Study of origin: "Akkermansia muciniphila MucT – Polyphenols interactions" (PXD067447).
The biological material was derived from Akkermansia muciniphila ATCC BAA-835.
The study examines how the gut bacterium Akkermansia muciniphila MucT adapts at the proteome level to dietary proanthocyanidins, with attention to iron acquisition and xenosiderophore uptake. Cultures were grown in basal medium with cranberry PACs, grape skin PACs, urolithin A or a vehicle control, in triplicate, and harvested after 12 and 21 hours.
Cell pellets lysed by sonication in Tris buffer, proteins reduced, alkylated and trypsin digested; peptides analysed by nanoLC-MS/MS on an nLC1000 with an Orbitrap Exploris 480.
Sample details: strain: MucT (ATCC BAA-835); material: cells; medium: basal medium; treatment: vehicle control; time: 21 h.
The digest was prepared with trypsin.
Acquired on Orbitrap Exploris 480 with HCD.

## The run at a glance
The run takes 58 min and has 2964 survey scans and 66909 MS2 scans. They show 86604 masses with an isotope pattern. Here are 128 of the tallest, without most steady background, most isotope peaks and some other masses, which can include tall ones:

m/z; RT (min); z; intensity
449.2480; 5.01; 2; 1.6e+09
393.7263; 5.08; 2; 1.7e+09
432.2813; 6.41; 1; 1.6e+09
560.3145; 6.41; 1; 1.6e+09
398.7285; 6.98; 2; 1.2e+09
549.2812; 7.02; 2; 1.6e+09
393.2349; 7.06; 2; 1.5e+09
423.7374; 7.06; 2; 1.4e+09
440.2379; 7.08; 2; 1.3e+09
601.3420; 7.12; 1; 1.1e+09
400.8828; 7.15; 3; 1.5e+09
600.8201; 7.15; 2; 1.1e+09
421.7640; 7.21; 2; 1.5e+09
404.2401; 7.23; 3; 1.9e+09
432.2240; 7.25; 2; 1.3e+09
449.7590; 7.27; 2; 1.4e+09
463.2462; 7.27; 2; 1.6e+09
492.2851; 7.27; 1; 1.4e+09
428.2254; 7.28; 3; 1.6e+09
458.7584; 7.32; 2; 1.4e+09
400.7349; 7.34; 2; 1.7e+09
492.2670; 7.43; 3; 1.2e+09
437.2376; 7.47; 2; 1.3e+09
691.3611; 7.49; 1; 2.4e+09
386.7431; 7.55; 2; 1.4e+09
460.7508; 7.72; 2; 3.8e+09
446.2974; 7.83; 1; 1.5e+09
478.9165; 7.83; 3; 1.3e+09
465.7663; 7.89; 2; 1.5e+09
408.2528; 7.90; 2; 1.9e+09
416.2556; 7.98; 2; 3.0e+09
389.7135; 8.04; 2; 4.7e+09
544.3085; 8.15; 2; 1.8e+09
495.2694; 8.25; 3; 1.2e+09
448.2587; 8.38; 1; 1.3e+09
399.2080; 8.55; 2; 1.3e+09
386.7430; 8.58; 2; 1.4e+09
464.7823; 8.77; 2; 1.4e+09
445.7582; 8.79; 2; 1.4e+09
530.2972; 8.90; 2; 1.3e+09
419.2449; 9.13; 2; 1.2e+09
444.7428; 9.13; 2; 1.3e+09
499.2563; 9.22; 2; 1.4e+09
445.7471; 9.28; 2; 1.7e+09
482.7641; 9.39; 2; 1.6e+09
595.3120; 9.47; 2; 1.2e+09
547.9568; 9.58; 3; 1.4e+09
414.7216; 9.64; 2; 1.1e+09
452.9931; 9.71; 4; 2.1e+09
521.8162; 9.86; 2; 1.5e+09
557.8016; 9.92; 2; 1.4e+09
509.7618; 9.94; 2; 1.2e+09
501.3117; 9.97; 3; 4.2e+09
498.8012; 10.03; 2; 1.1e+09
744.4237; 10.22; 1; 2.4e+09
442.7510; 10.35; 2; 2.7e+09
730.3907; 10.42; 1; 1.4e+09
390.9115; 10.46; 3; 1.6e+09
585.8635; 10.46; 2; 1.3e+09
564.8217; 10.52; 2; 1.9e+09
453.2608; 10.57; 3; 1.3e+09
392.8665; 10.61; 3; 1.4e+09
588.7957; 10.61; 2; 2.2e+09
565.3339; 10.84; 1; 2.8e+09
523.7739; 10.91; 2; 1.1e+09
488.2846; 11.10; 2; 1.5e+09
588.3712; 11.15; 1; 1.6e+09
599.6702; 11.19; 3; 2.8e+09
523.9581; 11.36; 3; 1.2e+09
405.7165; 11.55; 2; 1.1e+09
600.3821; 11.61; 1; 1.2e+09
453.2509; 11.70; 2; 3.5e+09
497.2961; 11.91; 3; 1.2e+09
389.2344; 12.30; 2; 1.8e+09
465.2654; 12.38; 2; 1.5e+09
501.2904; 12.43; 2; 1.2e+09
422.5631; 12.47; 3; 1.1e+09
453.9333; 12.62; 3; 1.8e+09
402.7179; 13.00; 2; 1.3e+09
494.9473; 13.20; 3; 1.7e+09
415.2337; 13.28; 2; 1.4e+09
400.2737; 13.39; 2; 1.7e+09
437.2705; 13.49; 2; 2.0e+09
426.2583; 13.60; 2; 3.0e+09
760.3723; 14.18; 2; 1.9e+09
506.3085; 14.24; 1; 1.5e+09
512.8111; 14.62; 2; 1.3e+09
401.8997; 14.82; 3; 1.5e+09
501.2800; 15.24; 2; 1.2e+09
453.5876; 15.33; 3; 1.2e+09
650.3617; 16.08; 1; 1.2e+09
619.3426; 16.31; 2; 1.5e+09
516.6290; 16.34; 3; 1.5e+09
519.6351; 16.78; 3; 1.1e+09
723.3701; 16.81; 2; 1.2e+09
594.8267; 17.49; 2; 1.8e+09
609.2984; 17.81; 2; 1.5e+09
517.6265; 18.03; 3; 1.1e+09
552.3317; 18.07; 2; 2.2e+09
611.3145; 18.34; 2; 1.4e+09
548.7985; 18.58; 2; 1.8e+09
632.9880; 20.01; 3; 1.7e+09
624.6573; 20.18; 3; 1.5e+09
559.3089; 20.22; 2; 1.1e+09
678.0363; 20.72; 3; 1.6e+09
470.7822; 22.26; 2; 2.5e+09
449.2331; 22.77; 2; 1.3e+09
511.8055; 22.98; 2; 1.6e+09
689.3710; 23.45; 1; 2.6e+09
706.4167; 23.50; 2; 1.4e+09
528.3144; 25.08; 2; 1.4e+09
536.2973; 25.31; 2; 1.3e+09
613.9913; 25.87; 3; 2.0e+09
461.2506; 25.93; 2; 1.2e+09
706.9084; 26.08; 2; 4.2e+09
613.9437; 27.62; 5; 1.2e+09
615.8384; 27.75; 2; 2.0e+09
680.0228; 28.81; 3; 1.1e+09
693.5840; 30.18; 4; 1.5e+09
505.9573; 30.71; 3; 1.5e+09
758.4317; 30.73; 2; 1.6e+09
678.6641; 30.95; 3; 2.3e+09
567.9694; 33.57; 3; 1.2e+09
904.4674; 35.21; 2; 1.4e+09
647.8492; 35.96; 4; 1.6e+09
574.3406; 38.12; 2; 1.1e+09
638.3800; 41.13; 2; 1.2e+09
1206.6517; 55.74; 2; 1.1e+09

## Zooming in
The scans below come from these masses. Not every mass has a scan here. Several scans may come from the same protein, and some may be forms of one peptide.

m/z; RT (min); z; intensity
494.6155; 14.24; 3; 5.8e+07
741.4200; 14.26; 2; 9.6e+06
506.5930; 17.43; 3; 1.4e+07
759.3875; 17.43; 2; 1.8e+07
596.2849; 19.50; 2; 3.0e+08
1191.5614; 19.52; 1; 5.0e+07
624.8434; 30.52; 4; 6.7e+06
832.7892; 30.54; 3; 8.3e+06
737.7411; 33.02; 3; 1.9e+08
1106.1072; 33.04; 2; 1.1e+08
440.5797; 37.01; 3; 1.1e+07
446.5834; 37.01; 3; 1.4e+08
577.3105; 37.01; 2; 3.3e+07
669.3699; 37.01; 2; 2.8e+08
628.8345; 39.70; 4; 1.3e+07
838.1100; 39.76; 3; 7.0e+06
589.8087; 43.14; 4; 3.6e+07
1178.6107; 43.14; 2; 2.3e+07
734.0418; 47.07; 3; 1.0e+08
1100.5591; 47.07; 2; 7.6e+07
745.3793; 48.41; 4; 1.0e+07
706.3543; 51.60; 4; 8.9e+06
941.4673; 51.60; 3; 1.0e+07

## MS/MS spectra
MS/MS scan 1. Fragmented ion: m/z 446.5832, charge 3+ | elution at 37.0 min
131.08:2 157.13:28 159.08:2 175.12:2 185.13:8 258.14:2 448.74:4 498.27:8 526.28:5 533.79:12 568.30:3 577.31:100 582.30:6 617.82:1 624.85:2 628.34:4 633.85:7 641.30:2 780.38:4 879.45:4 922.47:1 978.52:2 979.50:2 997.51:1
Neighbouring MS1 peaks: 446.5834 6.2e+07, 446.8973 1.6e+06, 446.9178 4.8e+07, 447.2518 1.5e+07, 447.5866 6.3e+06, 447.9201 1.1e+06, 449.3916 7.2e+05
Leading candidate: ALSAVVRDFFGR
Confidence: 99%
Fragment matches: 175.12: y1 +R; 526.28: y4 +FFG; 641.30: y5 +D; 448.74: y7 2+ +VR; 498.27: y8 2+ +V; 533.79: y9 2+ +A; 577.31: y10 2+ +S; 633.85: y11 2+ +L; 185.13: b2 +AL; 780.38: y6-NH3; 879.45: y7-NH3; 978.52: y8-NH3; 568.30: y10-H2O 2+; 624.85: y11-H2O 2+; 157.13: a2; 131.08: internal SA-CO; 159.08: internal SA; 258.14: internal SAV

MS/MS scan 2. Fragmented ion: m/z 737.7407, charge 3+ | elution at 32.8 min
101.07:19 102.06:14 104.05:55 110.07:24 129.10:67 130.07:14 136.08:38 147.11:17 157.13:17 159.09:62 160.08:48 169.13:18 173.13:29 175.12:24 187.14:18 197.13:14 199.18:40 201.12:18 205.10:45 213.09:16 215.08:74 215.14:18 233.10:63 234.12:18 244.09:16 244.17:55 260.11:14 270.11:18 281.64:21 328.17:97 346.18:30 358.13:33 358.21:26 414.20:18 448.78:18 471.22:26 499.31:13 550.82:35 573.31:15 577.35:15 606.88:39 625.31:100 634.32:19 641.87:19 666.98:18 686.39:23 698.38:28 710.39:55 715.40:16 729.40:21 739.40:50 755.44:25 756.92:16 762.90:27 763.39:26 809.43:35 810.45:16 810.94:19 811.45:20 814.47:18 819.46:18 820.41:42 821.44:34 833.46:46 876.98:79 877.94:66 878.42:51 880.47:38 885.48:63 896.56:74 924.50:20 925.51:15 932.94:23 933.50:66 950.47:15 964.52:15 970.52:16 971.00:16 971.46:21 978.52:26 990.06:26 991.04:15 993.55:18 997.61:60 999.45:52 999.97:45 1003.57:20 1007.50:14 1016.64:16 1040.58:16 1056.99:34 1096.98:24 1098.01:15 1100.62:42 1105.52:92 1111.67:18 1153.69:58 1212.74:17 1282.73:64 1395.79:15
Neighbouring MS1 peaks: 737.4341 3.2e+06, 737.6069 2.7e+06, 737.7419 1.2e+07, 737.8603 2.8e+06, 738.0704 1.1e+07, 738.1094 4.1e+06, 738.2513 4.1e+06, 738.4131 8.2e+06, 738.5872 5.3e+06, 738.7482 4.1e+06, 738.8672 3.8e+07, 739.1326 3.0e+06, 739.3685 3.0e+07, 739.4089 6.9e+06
Leading candidate: MTLIDQNIEGVTPSKLINPK
Confidence: 99%
Fragment matches: 147.11: y1 +K; 244.17: y2 +P; 358.21: y3 +N; 896.56: y8; 448.78: y8 2+; 997.61: y9 +T; 499.31: y9 2+; 1153.69: y11 +GV; 577.35: y11 2+; 1282.73: y12 +E; 641.87: y12 2+; 755.44: y14 2+ +NI; 819.46: y15 2+ +Q; 876.98: y16 2+ +D; 990.06: y18 2+ +LI; 1040.58: y19 2+ +T; 233.10: b2 +MT; 346.18: b3 +L; 129.10: y1-H2O; 810.45: y15-H2O 2+; 810.94: y15-NH3 2+; 215.08: b2-H2O; 328.17: b3-H2O; 205.10: a2; 358.13: internal DQN; 471.22: internal IDQN; 101.07: immonium Q; 102.06: immonium E; 104.05: immonium M; 811.45: y15-NH3 2+ 13C

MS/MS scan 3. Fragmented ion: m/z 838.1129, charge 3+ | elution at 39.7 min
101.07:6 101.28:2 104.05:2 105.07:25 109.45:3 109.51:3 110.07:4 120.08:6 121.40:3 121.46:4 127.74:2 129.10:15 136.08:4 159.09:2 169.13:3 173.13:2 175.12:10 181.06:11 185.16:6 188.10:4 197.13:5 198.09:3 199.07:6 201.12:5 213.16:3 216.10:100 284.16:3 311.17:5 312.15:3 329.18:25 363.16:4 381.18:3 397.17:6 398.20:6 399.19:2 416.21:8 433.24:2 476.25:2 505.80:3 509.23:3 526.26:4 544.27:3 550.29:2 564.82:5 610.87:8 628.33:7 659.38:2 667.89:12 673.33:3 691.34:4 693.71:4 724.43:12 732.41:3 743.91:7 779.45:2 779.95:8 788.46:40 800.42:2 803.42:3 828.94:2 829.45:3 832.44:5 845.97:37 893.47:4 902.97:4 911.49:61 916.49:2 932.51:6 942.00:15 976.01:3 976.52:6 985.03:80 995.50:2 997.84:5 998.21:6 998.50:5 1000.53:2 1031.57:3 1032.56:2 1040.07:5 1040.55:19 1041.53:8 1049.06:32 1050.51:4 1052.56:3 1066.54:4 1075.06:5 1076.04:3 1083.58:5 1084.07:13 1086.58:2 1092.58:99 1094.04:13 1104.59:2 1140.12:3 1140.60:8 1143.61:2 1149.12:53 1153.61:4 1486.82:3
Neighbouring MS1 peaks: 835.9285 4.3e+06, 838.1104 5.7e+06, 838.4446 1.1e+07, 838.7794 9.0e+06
Leading candidate: SQLSQFMDQINPLAELTHKRR
Confidence: 99%
Fragment matches: 175.12: y1 +R; 505.80: y8 2+; 610.87: y10 2+ +PL; 667.89: y11 2+ +N; 724.43: y12 2+ +I; 788.46: y13 2+ +Q; 845.97: y14 2+ +D; 911.49: y15 2+ +M; 985.03: y16 2+ +F; 1049.06: y17 2+ +Q; 1092.58: y18 2+ +S; 1149.12: y19 2+ +L; 216.10: b2 +SQ; 329.18: b3 +L; 416.21: b4 +S; 544.27: b5 +Q; 691.34: b6 +F; 659.38: y11-NH3 2+; 779.45: y13-H2O 2+; 779.95: y13-NH3 2+; 902.97: y15-NH3 2+; 976.01: y16-H2O 2+; 976.52: y16-NH3 2+; 1040.55: y17-NH3 2+; 1084.07: y18-NH3 2+; 1140.12: y19-H2O 2+; 1140.60: y19-NH3 2+; 198.09: b2-H2O; 199.07: b2-NH3; 311.17: b3-H2O; 312.15: b3-NH3; 398.20: b4-H2O; 526.26: b5-H2O; 673.33: b6-H2O; 188.10: a2; 832.44: parent-NH3 3+; 173.13: internal LS-CO; 201.12: internal LS; 363.16: internal SQF; 476.25: internal LSQF; 101.07: immonium Q; 104.05: immonium M; 110.07: immonium H; 120.08: immonium F

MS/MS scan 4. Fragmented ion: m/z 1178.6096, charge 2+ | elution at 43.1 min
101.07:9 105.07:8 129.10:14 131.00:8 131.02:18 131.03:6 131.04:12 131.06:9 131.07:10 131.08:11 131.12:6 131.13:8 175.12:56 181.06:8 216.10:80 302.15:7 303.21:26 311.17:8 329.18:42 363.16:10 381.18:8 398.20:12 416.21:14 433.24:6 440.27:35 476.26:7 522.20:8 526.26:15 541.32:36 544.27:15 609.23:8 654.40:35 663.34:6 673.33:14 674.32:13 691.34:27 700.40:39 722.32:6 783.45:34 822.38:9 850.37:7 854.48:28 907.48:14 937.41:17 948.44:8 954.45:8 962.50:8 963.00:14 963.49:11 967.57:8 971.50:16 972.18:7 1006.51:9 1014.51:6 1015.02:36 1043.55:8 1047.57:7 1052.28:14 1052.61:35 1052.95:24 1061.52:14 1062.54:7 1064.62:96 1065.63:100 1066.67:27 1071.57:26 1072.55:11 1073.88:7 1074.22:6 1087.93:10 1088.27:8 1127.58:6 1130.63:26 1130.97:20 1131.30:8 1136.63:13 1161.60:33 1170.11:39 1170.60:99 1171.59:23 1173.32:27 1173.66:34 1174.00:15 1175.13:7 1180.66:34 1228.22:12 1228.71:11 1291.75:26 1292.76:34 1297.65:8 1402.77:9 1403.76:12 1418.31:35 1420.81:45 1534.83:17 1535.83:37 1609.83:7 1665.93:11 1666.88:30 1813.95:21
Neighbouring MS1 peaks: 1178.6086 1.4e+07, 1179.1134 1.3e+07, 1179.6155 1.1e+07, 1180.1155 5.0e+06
Against scan 3, the neutral mass is about 156.11 Da lighter. Recurring here: that scan's b2, b3, b4, b5, b6 and y1. Moved by the same mass, divided by the ion's charge: scan 3's y18 2+ to 1014.51 (y17 2+ here).
Leading candidate: SQLSQFMDQINPLAELTHKR
Confidence: 99%
Fragment matches: 175.12: y1 +R; 303.21: y2 +K; 440.27: y3 +H; 541.32: y4 +T; 654.40: y5 +L; 783.45: y6 +E; 854.48: y7 +A; 967.57: y8 +L; 1064.62: y9 +P; 1291.75: y11 +IN; 1534.83: y13 +DQ; 1014.51: y17 2+; 216.10: b2 +SQ; 329.18: b3 +L; 416.21: b4 +S; 544.27: b5 +Q; 691.34: b6 +F; 822.38: b7 +M; 937.41: b8 +D; 1402.77: y12-NH3; 962.50: y16-NH3 2+; 1062.54: y18-NH3 2+; 311.17: b3-H2O; 398.20: b4-H2O; 526.26: b5-H2O; 673.33: b6-H2O; 663.34: a6; 363.16: internal SQF; 522.20: internal QFMD; 101.07: immonium Q; 963.00: y16-NH3 2+ 13C; 1065.63: y9 13C; 1403.76: y12-NH3 13C

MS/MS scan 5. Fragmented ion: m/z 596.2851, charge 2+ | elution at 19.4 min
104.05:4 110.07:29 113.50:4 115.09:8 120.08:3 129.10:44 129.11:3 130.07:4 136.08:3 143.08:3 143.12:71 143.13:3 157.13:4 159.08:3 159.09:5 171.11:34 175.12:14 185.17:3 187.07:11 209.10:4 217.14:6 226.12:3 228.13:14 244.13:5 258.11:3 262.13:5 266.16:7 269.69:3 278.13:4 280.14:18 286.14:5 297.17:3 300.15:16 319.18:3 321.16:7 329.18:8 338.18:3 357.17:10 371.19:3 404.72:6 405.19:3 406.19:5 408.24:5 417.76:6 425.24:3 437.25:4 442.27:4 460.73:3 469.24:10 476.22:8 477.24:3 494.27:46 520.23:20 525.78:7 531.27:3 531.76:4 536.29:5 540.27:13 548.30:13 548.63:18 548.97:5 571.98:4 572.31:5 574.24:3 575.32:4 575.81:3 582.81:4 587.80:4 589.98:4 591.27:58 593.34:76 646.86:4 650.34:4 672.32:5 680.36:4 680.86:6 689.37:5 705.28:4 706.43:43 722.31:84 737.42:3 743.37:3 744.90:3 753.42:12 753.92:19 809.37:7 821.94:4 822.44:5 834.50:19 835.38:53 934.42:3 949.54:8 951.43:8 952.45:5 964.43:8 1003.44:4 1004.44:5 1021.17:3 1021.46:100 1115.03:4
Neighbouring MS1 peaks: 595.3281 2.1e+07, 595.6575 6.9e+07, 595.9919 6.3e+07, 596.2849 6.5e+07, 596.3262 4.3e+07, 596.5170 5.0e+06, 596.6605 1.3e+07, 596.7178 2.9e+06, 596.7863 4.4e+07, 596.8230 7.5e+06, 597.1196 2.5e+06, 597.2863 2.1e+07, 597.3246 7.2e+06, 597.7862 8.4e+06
Leading candidate: AVGELMANQCR
Confidence: 99%
Fragment matches: 175.12: y1 +R; 278.13: y2 +C; 406.19: y3 +Q; 520.23: y4 +N; 591.27: y5 +A; 722.31: y6 +M; 835.38: y7 +L; 964.43: y8 +E; 1021.46: y9 +G; 171.11: b2 +AV; 228.13: b3 +G; 357.17: b4 +E; 574.24: y5-NH3; 705.28: y6-NH3; 1003.44: y9-H2O; 143.12: a2; 329.18: a4; 159.08: internal GE-CO; 187.07: internal GE; 286.14: internal VGE; 300.15: internal GEL; 104.05: immonium M; 129.11: immonium R

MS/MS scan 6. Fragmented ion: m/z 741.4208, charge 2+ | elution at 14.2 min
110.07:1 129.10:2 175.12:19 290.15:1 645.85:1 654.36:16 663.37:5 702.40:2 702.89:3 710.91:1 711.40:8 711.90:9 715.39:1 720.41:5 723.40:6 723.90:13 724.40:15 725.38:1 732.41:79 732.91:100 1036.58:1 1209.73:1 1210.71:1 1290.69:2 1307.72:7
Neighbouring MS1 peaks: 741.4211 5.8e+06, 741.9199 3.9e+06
Leading candidate: RLSALGPGGLNRDR
Confidence: 90%
Fragment matches: 175.12: y1 +R; 290.15: y2 +D; 663.37: y13 2+; 1036.58: b11; 1307.72: b13 +RD; 654.36: b13 2+; 1290.69: b13-NH3; 645.85: b13-NH3 2+; 732.41: parent-H2O 2+; 732.91: parent-NH3 2+

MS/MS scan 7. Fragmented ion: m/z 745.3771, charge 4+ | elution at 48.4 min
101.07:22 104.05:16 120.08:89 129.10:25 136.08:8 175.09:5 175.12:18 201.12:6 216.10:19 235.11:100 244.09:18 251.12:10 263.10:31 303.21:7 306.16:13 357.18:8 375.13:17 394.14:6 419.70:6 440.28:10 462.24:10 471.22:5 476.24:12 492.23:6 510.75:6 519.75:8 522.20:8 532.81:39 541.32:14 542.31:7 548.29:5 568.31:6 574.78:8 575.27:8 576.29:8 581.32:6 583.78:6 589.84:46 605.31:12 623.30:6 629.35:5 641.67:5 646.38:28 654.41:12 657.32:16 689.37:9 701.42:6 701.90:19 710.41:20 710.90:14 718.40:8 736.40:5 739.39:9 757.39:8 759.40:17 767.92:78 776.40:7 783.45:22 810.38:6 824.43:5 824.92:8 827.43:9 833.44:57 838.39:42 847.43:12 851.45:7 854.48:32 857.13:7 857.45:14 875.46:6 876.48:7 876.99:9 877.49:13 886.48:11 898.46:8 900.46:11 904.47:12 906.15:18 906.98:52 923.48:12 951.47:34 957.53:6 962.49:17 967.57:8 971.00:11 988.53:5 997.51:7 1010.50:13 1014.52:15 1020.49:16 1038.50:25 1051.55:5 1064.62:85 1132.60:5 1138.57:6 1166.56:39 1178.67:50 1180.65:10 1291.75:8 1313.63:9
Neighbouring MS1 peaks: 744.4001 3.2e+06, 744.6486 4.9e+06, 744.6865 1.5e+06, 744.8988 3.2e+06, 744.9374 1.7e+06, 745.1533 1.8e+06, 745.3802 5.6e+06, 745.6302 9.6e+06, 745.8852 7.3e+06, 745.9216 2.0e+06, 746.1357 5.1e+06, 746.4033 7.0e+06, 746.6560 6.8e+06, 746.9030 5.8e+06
Compared with scan 4, the neutral mass is about 622.27 Da heavier. The peaks in common include scan 4's y4, y5, y6, y7, y8, y9, y11 and y17 2+. Shifted by that mass: scan 4's b2 to 838.39 (b7 here), b3 to 951.47 (b8 here), b4 to 1038.50 (b9 here), b5 to 1166.56 (b10 here), b6 to 1313.63 (b11 here).
Leading candidate: DFFGRSQLSQFMDQINPLAELTHKR
Confidence: 99%
Fragment matches: 175.12: y1 +R; 303.21: y2 +K; 440.28: y3 +H; 541.32: y4 +T; 654.41: y5 +L; 783.45: y6 +E; 854.48: y7 +A; 967.57: y8 +L; 1064.62: y9 +P; 532.81: y9 2+; 1178.67: y10 +N; 589.84: y10 2+; 1291.75: y11 +I; 646.38: y11 2+; 710.41: y12 2+ +Q; 767.92: y13 2+ +D; 833.44: y14 2+ +M; 971.00: y16 2+ +QF; 1014.52: y17 2+ +S; 906.15: y23 3+; 263.10: b2 +DF; 623.30: b5 +FGR; 838.39: b7 +SQ; 419.70: b7 2+; 951.47: b8 +L; 476.24: b8 2+; 1038.50: b9 +S; 519.75: b9 2+; 1166.56: b10 +Q; 583.78: b10 2+; 1313.63: b11 +F; 657.32: b11 2+; 581.32: y10-NH3 2+; 701.90: y12-NH3 2+; 759.40: y13-NH3 2+; 824.43: y14-H2O 2+; 824.92: y14-NH3 2+; 898.46: y15-NH3 2+; 962.49: y16-NH3 2+; 1020.49: b9-H2O; 510.75: b9-H2O 2+; 574.78: b10-H2O 2+; 575.27: b10-NH3 2+; 235.11: a2; 923.48: a8; 1138.57: a10; 201.12: internal LS; 216.10: internal SQ; 244.09: internal DQ; 357.18: internal DQI; 375.13: internal MDQ; 394.14: internal FMD; 471.22: internal DQIN; 522.20: internal QFMD; 101.07: immonium Q; 104.05: immonium M; 120.08: immonium F

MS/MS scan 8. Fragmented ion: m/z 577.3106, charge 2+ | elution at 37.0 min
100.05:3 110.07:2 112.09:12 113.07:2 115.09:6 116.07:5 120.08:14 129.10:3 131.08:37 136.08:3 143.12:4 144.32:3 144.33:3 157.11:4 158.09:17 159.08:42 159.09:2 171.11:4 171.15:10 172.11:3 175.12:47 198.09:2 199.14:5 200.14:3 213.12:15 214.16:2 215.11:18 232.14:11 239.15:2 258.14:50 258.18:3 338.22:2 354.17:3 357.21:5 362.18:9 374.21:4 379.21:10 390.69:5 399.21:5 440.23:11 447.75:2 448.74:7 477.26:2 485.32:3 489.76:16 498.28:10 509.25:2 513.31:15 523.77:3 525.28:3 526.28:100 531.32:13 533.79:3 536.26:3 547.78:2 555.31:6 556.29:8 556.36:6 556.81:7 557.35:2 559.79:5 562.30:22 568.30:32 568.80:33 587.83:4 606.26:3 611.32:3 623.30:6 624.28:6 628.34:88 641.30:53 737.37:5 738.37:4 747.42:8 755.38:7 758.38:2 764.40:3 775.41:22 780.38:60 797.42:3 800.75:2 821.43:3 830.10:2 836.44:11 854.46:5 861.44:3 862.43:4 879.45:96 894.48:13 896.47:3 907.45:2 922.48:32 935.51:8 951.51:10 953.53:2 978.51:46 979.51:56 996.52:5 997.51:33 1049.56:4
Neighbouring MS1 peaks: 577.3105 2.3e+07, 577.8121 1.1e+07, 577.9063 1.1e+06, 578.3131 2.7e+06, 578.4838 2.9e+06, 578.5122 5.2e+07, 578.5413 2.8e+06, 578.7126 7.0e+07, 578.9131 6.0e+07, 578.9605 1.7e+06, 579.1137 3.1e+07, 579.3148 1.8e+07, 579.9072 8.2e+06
Relative to scan 1, this peptide measures about 184.12 Da lighter. The two peak together, so the shorter may have broken off the longer in the ion source. The peaks in common include scan 1's y1, y4, y5, y7 2+, y8 2+ and y9 2+.
Leading candidate: SAVVRDFFGR
Confidence: 99%
Fragment matches: 175.12: y1 +R; 232.14: y2 +G; 379.21: y3 +F; 526.28: y4 +F; 641.30: y5 +D; 399.21: y6 2+ +R; 896.47: y7 +V; 448.74: y7 2+; 498.28: y8 2+ +V; 533.79: y9 2+ +A; 159.08: b2 +SA; 258.14: b3 +V; 357.21: b4 +V; 513.31: b5 +R; 628.34: b6 +D; 775.41: b7 +F; 922.48: b8 +F; 979.51: b9 +G; 157.11: y1-H2O; 158.09: y1-NH3; 215.11: y2-NH3; 362.18: y3-NH3; 509.25: y4-NH3; 623.30: y5-H2O; 780.38: y6-NH3; 390.69: y6-NH3 2+; 879.45: y7-NH3; 440.23: y7-NH3 2+; 978.51: y8-NH3; 489.76: y8-NH3 2+; 1049.56: y9-NH3; 525.28: y9-NH3 2+; 611.32: b6-NH3; 758.38: b7-NH3; 131.08: a2; 485.32: a5; 747.42: a7; 894.48: a8; 951.51: a9; 568.30: parent-H2O 2+; 568.80: parent-NH3 2+; 143.12: internal AV-CO; 171.11: internal AV; 171.15: internal VV-CO; 199.14: internal VV; 112.09: immonium R-NH3; 120.08: immonium F

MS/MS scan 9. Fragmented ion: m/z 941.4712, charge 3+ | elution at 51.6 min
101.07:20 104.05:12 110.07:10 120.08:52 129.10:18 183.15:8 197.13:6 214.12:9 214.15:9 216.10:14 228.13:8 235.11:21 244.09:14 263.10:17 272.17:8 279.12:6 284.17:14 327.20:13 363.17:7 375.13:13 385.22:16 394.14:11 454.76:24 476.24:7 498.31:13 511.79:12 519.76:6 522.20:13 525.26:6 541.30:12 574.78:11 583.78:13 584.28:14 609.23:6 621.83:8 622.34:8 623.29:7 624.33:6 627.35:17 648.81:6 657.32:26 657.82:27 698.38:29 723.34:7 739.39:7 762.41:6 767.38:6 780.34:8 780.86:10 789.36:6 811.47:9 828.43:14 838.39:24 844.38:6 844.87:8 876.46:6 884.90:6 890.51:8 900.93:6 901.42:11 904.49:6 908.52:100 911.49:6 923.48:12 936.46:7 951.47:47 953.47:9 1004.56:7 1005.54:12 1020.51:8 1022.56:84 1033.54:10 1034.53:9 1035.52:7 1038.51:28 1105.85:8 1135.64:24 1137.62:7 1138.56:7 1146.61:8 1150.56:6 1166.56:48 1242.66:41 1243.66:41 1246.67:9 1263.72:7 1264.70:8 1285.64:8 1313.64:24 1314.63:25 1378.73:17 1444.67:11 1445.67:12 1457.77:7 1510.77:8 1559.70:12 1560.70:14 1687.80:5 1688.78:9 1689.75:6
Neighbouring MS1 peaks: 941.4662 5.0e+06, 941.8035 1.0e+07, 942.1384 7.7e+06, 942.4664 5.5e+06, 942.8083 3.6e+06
Against scan 7, this peptide measures about 156.09 Da lighter. The peaks in common include scan 7's b8, b8 2+, b9, b9 2+, b10, b10 2+, b11 and b11 2+. Moved by the same mass, divided by the ion's charge: that scan's y6 to 627.35 (y5 here), y7 to 698.38 (y6 here), y8 to 811.47 (y7 here), y9 to 908.52 (y8 here), y9 2+ to 454.76 (y8 2+ here).
Leading candidate: DFFGRSQLSQFMDQINPLAELTHK
Confidence: 99%
Fragment matches: 284.17: y2 +HK; 385.22: y3 +T; 498.31: y4 +L; 627.35: y5 +E; 698.38: y6 +A; 811.47: y7 +L; 908.52: y8 +P; 454.76: y8 2+; 1022.56: y9 +N; 511.79: y9 2+; 1135.64: y10 +I; 1263.72: y11 +Q; 1378.73: y12 +D; 936.46: y16 2+; 263.10: b2 +DF; 623.29: b5 +FGR; 838.39: b7 +SQ; 951.47: b8 +L; 476.24: b8 2+; 1038.51: b9 +S; 519.76: b9 2+; 1166.56: b10 +Q; 583.78: b10 2+; 1313.64: b11 +F; 657.32: b11 2+; 1444.67: b12 +M; 1559.70: b13 +D; 780.34: b13 2+; 844.38: b14 2+ +Q; 900.93: b15 2+ +I; 129.10: y1-H2O; 890.51: y8-H2O; 1004.56: y9-H2O; 1005.54: y9-NH3; 1246.67: y11-NH3; 1020.51: b9-H2O; 574.78: b10-H2O 2+; 648.81: b11-NH3 2+; 235.11: a2; 923.48: a8; 1138.56: a10; 1285.64: a11; 216.10: internal SQ; 228.13: internal IN; 244.09: internal DQ; 279.12: internal FM; 363.17: internal SQF; 375.13: internal MDQ; 394.14: internal FMD; 522.20: internal QFMD; 101.07: immonium Q; 104.05: immonium M; 110.07: immonium H; 120.08: immonium F; 584.28: b10 2+ 13C; 657.82: b11 2+ 13C; 1445.67: b12 13C; 1560.70: b13 13C

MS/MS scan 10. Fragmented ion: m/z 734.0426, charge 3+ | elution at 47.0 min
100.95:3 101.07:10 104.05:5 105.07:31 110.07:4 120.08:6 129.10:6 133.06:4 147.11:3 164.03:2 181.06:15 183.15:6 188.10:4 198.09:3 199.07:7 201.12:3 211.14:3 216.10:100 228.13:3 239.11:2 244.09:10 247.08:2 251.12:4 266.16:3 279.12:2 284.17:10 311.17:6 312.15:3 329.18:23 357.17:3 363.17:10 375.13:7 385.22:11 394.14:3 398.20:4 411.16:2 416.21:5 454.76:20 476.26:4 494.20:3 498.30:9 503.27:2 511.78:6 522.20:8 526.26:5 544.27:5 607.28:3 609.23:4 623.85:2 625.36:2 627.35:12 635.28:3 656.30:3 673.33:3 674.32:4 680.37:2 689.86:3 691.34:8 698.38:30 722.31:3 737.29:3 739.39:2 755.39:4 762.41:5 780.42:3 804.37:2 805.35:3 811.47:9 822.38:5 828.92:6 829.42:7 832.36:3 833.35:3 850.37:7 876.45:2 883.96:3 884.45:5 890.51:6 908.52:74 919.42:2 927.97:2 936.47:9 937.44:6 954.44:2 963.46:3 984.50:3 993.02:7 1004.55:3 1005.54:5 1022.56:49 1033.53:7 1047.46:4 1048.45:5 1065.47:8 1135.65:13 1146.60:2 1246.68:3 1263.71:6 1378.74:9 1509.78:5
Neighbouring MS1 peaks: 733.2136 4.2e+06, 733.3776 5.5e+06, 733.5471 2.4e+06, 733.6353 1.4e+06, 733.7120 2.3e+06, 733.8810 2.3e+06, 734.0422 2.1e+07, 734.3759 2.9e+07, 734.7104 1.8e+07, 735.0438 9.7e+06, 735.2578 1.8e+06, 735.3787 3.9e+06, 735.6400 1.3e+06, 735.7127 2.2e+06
Relative to scan 4, the neutral mass is about 156.10 Da lighter. The peaks in common include that scan's b2, b3, b4, b5, b6 and b7. Shifted by that mass: that scan's y2 to 147.11 (y1 here), y3 to 284.17 (y2 here), y4 to 385.22 (y3 here), y5 to 498.30 (y4 here), y6 to 627.35 (y5 here).
Leading candidate: SQLSQFMDQINPLAELTHK
Confidence: 99%
Fragment matches: 147.11: y1 +K; 284.17: y2 +H; 385.22: y3 +T; 498.30: y4 +L; 627.35: y5 +E; 698.38: y6 +A; 811.47: y7 +L; 908.52: y8 +P; 454.76: y8 2+; 1022.56: y9 +N; 511.78: y9 2+; 1135.65: y10 +I; 1263.71: y11 +Q; 1378.74: y12 +D; 689.86: y12 2+; 1509.78: y13 +M; 755.39: y13 2+; 828.92: y14 2+ +F; 936.47: y16 2+ +SQ; 993.02: y17 2+ +L; 216.10: b2 +SQ; 329.18: b3 +L; 416.21: b4 +S; 544.27: b5 +Q; 691.34: b6 +F; 822.38: b7 +M; 1065.47: b9 +DQ; 129.10: y1-H2O; 266.16: y2-H2O; 680.37: y6-H2O; 890.51: y8-H2O; 1004.55: y9-H2O; 1005.54: y9-NH3; 503.27: y9-NH3 2+; 1246.68: y11-NH3; 623.85: y11-NH3 2+; 883.96: y15-H2O 2+; 884.45: y15-NH3 2+; 984.50: y17-NH3 2+; 198.09: b2-H2O; 199.07: b2-NH3; 311.17: b3-H2O; 312.15: b3-NH3; 398.20: b4-H2O; 526.26: b5-H2O; 673.33: b6-H2O; 674.32: b6-NH3; 804.37: b7-H2O; 805.35: b7-NH3; 1047.46: b9-H2O; 1048.45: b9-NH3; 188.10: a2; 183.15: internal PL-CO; 201.12: internal LS; 211.14: internal PL; 228.13: internal IN; 239.11: internal TH; 244.09: internal DQ; 247.08: internal MD; 251.12: internal FM-CO; 279.12: internal FM; 357.17: internal DQI; 363.17: internal SQF; 375.13: internal MDQ; 394.14: internal FMD; 494.20: internal SQFM; 522.20: internal QFMD; 625.36: internal PLAELT; 101.07: immonium Q; 104.05: immonium M; 110.07: immonium H; 120.08: immonium F; 829.42: y14 2+ 13C

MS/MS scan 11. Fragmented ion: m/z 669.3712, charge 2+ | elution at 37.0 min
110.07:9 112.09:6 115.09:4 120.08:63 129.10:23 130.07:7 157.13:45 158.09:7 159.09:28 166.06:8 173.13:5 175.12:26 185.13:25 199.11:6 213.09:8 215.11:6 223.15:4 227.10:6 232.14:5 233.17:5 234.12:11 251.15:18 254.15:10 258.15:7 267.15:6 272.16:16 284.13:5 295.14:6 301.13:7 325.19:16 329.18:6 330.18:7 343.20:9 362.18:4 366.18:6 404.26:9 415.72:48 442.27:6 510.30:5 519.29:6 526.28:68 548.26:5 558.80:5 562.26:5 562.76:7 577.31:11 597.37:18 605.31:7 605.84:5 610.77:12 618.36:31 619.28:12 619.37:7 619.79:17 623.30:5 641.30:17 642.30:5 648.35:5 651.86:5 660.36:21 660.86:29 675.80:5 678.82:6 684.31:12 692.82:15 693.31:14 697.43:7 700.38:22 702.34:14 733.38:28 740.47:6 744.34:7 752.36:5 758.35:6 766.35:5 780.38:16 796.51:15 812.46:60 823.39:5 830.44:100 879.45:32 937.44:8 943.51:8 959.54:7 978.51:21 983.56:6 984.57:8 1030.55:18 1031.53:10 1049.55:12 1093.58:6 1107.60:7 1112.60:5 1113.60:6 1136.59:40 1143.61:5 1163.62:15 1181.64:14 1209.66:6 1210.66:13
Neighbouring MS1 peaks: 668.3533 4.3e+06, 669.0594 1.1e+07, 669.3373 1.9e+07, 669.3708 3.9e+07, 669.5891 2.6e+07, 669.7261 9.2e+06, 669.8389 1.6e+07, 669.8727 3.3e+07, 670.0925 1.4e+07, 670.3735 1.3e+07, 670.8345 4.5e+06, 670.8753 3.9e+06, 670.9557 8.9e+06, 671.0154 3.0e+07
Same neutral mass as scan 1, in a different charge state and at about the same time. The peaks in common include scan 1's b2, y1, y4, y5 and y10 2+.
Leading candidate: ALSAVVRDFFGR
Confidence: 99%
Fragment matches: 175.12: y1 +R; 232.14: y2 +G; 526.28: y4 +FF; 641.30: y5 +D; 577.31: y10 2+; 185.13: b2 +AL; 272.16: b3 +S; 343.20: b4 +A; 442.27: b5 +V; 697.43: b7 +VR; 812.46: b8 +D; 959.54: b9 +F; 1163.62: b11 +FG; 158.09: y1-NH3; 215.11: y2-NH3; 362.18: y3-NH3; 623.30: y5-H2O; 780.38: y6-NH3; 879.45: y7-NH3; 978.51: y8-NH3; 1049.55: y9-NH3; 1136.59: y10-NH3; 254.15: b3-H2O; 325.19: b4-H2O; 157.13: a2; 660.36: parent-H2O 2+; 258.15: internal SAV; 267.15: internal FF-CO; 295.14: internal FF; 112.09: immonium R-NH3; 120.08: immonium F; 660.86: parent-H2O 2+ 13C
Probably co-isolated: IHDKEEANWNFFLSLPDVDRTK (4+), giving 251.15: b2; 366.18: b3; 404.26: y3; 519.29: y4; 618.36: y5; 733.38: y6; 752.36: b6; 823.39: b7; 830.44: y7; 937.44: b8; 1030.55: y9

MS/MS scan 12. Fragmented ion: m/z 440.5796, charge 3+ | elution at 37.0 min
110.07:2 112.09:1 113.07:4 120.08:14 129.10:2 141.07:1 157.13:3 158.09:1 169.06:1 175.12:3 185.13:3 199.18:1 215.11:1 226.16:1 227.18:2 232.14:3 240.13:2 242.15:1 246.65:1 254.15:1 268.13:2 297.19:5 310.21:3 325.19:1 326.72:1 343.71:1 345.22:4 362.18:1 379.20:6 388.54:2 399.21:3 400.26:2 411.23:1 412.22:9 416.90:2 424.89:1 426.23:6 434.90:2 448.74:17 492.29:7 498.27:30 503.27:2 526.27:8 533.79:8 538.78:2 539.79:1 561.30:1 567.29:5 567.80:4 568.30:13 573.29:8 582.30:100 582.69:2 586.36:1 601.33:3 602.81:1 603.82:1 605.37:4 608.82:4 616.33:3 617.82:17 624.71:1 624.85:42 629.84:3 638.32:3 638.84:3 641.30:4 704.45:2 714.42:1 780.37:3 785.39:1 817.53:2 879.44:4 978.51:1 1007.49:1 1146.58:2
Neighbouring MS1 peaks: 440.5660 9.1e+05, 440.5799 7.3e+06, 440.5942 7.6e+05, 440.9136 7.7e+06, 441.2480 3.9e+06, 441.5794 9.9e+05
Relative to scan 1, this peptide measures about 18.01 Da lighter. Recurring here: scan 1's b2, y1, y4, y5, y7 2+, y8 2+ and y9 2+. Moved by the same mass, divided by the ion's charge: scan 1's y10 2+ to 568.30, y11 2+ to 624.85.
Leading candidate: ALS[-18.0106]AVVRDFFGR
Confidence: 90%
Fragment matches: 175.12: y1 +R; 232.14: y2 +G; 379.20: y3 +F; 526.27: y4 +F; 641.30: y5 +D; 399.21: y6 2+ +R; 448.74: y7 2+ +V; 498.27: y8 2+ +V; 533.79: y9 2+ +A; 568.30: y10 2+ +S[-18.0106]; 624.85: y11 2+ +L; 416.90: y11 3+; 185.13: b2 +AL; 254.15: b3 +S[-18.0106]; 325.19: b4 +A; 158.09: y1-NH3; 215.11: y2-NH3; 362.18: y3-NH3; 780.37: y6-NH3; 879.44: y7-NH3; 978.51: y8-NH3; 616.33: y11-NH3 2+; 157.13: a2; 226.16: a3; 297.19: a4; 434.90: parent-NH3 3+; 113.07: internal S[-18.0106]A-CO; 141.07: internal S[-18.0106]A; 240.13: internal S[-18.0106]AV; 112.09: immonium R-NH3; 120.08: immonium F

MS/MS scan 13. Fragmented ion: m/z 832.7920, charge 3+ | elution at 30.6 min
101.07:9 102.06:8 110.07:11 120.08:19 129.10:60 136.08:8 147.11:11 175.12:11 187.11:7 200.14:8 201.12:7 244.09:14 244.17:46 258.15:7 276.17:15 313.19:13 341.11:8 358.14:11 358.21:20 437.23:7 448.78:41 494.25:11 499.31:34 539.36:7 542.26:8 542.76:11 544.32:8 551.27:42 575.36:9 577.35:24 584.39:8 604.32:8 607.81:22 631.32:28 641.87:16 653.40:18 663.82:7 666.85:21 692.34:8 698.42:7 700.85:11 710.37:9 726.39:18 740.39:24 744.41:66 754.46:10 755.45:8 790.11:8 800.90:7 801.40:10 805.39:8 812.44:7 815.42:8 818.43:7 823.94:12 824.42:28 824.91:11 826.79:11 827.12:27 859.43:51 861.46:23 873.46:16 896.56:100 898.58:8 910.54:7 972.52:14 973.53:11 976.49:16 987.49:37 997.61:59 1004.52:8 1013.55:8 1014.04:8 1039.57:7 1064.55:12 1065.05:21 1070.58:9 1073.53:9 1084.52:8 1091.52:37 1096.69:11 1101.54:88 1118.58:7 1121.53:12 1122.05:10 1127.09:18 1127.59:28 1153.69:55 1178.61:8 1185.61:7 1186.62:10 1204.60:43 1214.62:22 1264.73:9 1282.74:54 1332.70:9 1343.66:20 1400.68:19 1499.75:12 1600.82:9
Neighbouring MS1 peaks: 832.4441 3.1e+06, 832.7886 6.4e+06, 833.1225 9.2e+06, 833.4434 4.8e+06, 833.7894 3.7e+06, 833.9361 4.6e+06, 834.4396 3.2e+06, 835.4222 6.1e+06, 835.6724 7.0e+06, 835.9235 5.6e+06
Compared with scan 2, this peptide measures about 285.15 Da heavier. Recurring here: scan 2's y8, y8 2+, y9, y9 2+, y11, y11 2+, y12 and y12 2+. Shifted by that mass: scan 2's b3 to 631.32 (b5 here).
Leading candidate: ERMTLIDQNIEGVTPSKLINPK
Confidence: 99%
Fragment matches: 147.11: y1 +K; 244.17: y2 +P; 358.21: y3 +N; 896.56: y8; 448.78: y8 2+; 997.61: y9 +T; 499.31: y9 2+; 1153.69: y11 +GV; 577.35: y11 2+; 1282.74: y12 +E; 641.87: y12 2+; 698.42: y13 2+ +I; 631.32: b5; 744.41: b6 +I; 859.43: b7 +D; 987.49: b8 +Q; 494.25: b8 2+; 1101.54: b9 +N; 551.27: b9 2+; 1214.62: b10 +I; 607.81: b10 2+; 1343.66: b11 +E; 1400.68: b12 +G; 700.85: b12 2+; 1499.75: b13 +V; 800.90: b14 2+ +T; 1127.09: b20 2+; 129.10: y1-H2O; 1264.73: y12-H2O; 726.39: b6-H2O; 1084.52: b9-NH3; 542.26: b9-H2O 2+; 542.76: b9-NH3 2+; 663.82: b11-NH3 2+; 692.34: b12-NH3 2+; 1118.58: b20-NH3 2+; 102.06: a1; 1186.62: a10; 826.79: parent-H2O 3+; 827.12: parent-NH3 3+; 201.12: internal VT; 244.09: internal DQ; 258.15: internal GVT; 313.19: internal PSK; 358.14: internal DQN; 653.40: internal PSKLIN; 101.07: immonium Q; 801.40: b14 2+ 13C; 1127.59: b20 2+ 13C

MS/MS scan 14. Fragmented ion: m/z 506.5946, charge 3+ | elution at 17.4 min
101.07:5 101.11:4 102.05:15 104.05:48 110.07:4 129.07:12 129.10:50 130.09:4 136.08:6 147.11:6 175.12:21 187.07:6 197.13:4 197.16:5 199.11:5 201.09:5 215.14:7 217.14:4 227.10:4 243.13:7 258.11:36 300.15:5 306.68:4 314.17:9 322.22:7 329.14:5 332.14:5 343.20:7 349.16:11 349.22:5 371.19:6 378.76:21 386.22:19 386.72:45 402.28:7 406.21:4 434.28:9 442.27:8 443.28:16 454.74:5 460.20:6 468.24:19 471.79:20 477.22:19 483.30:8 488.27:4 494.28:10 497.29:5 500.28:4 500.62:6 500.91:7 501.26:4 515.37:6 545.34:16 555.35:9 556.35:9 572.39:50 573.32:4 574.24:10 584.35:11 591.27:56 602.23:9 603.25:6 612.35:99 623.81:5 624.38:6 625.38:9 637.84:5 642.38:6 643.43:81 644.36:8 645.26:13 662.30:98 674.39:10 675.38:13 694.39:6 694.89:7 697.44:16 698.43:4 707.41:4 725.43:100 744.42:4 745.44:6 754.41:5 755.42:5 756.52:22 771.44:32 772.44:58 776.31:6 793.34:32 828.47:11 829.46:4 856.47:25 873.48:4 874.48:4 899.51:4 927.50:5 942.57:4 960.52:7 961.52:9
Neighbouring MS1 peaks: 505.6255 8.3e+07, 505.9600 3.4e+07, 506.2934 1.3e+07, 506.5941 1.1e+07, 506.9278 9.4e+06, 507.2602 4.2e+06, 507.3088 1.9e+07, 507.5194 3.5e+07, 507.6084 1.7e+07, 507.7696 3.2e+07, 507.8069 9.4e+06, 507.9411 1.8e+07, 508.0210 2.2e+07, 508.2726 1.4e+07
Leading candidate: VRAVGELMANQC[+71.0371]R
Confidence: 90%
Fragment matches: 175.12: y1 +R; 349.16: y2 +C[+71.0371]; 477.22: y3 +Q; 591.27: y4 +N; 662.30: y5 +A; 793.34: y6 +M; 483.30: b5; 612.35: b6 +E; 306.68: b6 2+; 725.43: b7 +L; 856.47: b8 +M; 927.50: b9 +A; 332.14: y2-NH3; 460.20: y3-NH3; 574.24: y4-NH3; 776.31: y6-NH3; 707.41: b7-H2O; 584.35: a6; 697.44: a7; 828.47: a8; 899.51: a9; 300.15: internal GEL; 101.07: immonium Q; 102.05: immonium E; 104.05: immonium M

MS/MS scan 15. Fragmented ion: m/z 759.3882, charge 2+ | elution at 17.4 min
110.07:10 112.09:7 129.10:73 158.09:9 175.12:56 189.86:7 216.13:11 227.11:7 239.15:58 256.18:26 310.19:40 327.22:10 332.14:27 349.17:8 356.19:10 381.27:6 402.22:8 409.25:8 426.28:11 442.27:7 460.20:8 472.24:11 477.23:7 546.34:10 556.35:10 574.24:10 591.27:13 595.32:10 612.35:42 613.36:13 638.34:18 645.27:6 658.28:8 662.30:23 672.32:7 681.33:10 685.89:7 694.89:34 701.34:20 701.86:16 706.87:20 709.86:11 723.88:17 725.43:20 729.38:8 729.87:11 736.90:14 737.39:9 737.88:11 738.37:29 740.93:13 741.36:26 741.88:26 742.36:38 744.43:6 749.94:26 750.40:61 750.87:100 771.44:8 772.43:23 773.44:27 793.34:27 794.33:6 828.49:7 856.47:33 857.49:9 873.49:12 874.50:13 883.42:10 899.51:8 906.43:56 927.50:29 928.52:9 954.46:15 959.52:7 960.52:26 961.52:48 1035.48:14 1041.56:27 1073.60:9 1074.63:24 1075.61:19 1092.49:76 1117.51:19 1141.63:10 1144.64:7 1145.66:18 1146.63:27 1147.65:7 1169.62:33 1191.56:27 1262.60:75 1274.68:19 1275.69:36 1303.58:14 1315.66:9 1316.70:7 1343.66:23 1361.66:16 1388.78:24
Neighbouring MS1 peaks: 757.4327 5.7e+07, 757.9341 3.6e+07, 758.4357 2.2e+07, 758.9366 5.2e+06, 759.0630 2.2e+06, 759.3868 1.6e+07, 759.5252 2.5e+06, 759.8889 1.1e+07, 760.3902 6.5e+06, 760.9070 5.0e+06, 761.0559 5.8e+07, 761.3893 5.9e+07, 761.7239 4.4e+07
Same neutral mass as scan 14, in a different charge state and at about the same time. Shared peaks include scan 14's b8, b9, y1, y2, y3, y4, y5 and y6.
Leading candidate: VRAVGELMANQC[+71.0371]R
Confidence: 90%
Fragment matches: 175.12: y1 +R; 349.17: y2 +C[+71.0371]; 477.23: y3 +Q; 591.27: y4 +N; 662.30: y5 +A; 793.34: y6 +M; 906.43: y7 +L; 1035.48: y8 +E; 1092.49: y9 +G; 1191.56: y10 +V; 1262.60: y11 +A; 709.86: y12 2+ +R; 256.18: b2 +VR; 327.22: b3 +A; 426.28: b4 +V; 612.35: b6 +GE; 725.43: b7 +L; 856.47: b8 +M; 927.50: b9 +A; 1041.56: b10 +N; 1169.62: b11 +Q; 1343.66: b12 +C[+71.0371]; 672.32: b12 2+; 158.09: y1-NH3; 332.14: y2-NH3; 460.20: y3-NH3; 574.24: y4-NH3; 645.27: y5-NH3; 701.34: y12-NH3 2+; 239.15: b2-NH3; 310.19: b3-NH3; 409.25: b4-NH3; 595.32: b6-NH3; 899.51: a9; 1315.66: a12; 750.40: parent-H2O 2+; 750.87: parent-NH3 2+; 112.09: immonium R-NH3

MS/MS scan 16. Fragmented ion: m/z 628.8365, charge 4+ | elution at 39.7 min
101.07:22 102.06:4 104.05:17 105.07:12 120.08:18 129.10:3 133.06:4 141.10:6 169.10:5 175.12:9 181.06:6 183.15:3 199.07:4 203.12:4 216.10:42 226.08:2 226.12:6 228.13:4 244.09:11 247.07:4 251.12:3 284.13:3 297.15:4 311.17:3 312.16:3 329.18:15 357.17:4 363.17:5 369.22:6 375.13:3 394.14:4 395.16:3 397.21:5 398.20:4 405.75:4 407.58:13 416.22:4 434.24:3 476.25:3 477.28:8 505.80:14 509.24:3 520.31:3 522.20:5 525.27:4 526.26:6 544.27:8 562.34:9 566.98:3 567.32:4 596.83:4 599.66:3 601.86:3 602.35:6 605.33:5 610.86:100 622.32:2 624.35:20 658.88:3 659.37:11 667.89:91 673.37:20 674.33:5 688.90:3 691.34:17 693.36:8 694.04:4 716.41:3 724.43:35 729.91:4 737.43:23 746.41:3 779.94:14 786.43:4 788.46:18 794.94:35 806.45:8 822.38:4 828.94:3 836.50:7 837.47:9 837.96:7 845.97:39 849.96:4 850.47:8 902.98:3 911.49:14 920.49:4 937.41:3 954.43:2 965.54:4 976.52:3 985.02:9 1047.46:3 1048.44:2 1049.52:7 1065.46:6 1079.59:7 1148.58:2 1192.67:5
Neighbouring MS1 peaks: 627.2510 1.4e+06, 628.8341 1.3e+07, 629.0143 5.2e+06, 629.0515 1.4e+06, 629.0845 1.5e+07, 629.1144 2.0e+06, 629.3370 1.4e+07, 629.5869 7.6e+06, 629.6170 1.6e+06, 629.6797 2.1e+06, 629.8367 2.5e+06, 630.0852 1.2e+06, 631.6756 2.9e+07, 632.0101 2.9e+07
The same neutral mass as scan 3, in a different charge state and at about the same time. The peaks in common include scan 3's y8 2+, y10 2+, y11 2+, y12 2+, y13 2+, y14 2+, y15 2+ and y16 2+.
Leading candidate: SQLSQFMDQINPLAELTHKRR
Confidence: 99%
Fragment matches: 175.12: y1 +R; 405.75: y6 2+; 505.80: y8 2+ +AE; 562.34: y9 2+ +L; 610.86: y10 2+ +P; 407.58: y10 3+; 667.89: y11 2+ +N; 724.43: y12 2+ +I; 788.46: y13 2+ +Q; 845.97: y14 2+ +D; 911.49: y15 2+ +M; 985.02: y16 2+ +F; 216.10: b2 +SQ; 329.18: b3 +L; 416.22: b4 +S; 544.27: b5 +Q; 691.34: b6 +F; 822.38: b7 +M; 937.41: b8 +D; 1065.46: b9 +Q; 601.86: y10-H2O 2+; 602.35: y10-NH3 2+; 658.88: y11-H2O 2+; 659.37: y11-NH3 2+; 779.94: y13-NH3 2+; 902.98: y15-NH3 2+; 976.52: y16-NH3 2+; 199.07: b2-NH3; 311.17: b3-H2O; 312.16: b3-NH3; 398.20: b4-H2O; 526.26: b5-H2O; 1047.46: b9-H2O; 1048.44: b9-NH3; 228.13: internal IN; 244.09: internal DQ; 247.07: internal MD; 357.17: internal DQI; 363.17: internal SQF; 375.13: internal MDQ; 394.14: internal FMD; 476.25: internal LSQF; 522.20: internal QFMD; 101.07: immonium Q; 102.06: immonium E; 104.05: immonium M; 120.08: immonium F
Probably co-isolated: APQPDAIINEVIFSSRK (3+), giving 169.10: b2; 297.15: b3; 477.28: y4; 509.24: b5; 624.35: y5; 693.36: b7; 737.43: y6; 836.50: y7; 920.49: b9; 965.54: y8; 1049.52: b10; 1079.59: y9; 1192.67: y10

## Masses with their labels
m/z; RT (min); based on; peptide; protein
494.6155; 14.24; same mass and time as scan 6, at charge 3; RLSALGPGGLNRDR; rpoB
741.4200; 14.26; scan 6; RLSALGPGGLNRDR; rpoB
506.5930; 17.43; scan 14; VRAVGELMANQC[+71.0371]R; rpoB
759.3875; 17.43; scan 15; VRAVGELMANQC[+71.0371]R; rpoB
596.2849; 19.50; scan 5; AVGELMANQCR; rpoB
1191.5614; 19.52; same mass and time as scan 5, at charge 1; AVGELMANQCR; rpoB
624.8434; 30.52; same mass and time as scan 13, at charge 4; ERMTLIDQNIEGVTPSKLINPK; rpoB
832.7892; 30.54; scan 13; ERMTLIDQNIEGVTPSKLINPK; rpoB
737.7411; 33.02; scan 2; MTLIDQNIEGVTPSKLINPK; rpoB
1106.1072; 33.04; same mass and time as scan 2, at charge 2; MTLIDQNIEGVTPSKLINPK; rpoB
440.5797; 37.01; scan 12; ALS[-18.0106]AVVRDFFGR; rpoB
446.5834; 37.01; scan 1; ALSAVVRDFFGR; rpoB
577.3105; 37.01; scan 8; SAVVRDFFGR; rpoB
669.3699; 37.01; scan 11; ALSAVVRDFFGR; rpoB
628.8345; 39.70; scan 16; SQLSQFMDQINPLAELTHKRR; rpoB
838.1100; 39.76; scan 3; SQLSQFMDQINPLAELTHKRR; rpoB
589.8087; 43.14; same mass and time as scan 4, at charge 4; SQLSQFMDQINPLAELTHKR; rpoB
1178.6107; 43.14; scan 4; SQLSQFMDQINPLAELTHKR; rpoB
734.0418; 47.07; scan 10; SQLSQFMDQINPLAELTHK; rpoB
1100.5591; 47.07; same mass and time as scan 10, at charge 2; SQLSQFMDQINPLAELTHK; rpoB
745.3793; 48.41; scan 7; DFFGRSQLSQFMDQINPLAELTHKR; rpoB
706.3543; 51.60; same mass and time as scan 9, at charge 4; DFFGRSQLSQFMDQINPLAELTHK; rpoB
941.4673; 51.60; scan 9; DFFGRSQLSQFMDQINPLAELTHK; rpoB

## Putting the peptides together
- Scans 1, 2, 3, 4, 5, 6, 7, 8, 9, 10, 11, 12, 13, 14, 15 and 16: 12 peptides of DNA-directed RNA polymerase subunit beta (rpoB, B2UQY2). These scans cover residues 385-397 and 409-476 of its 1312 residues.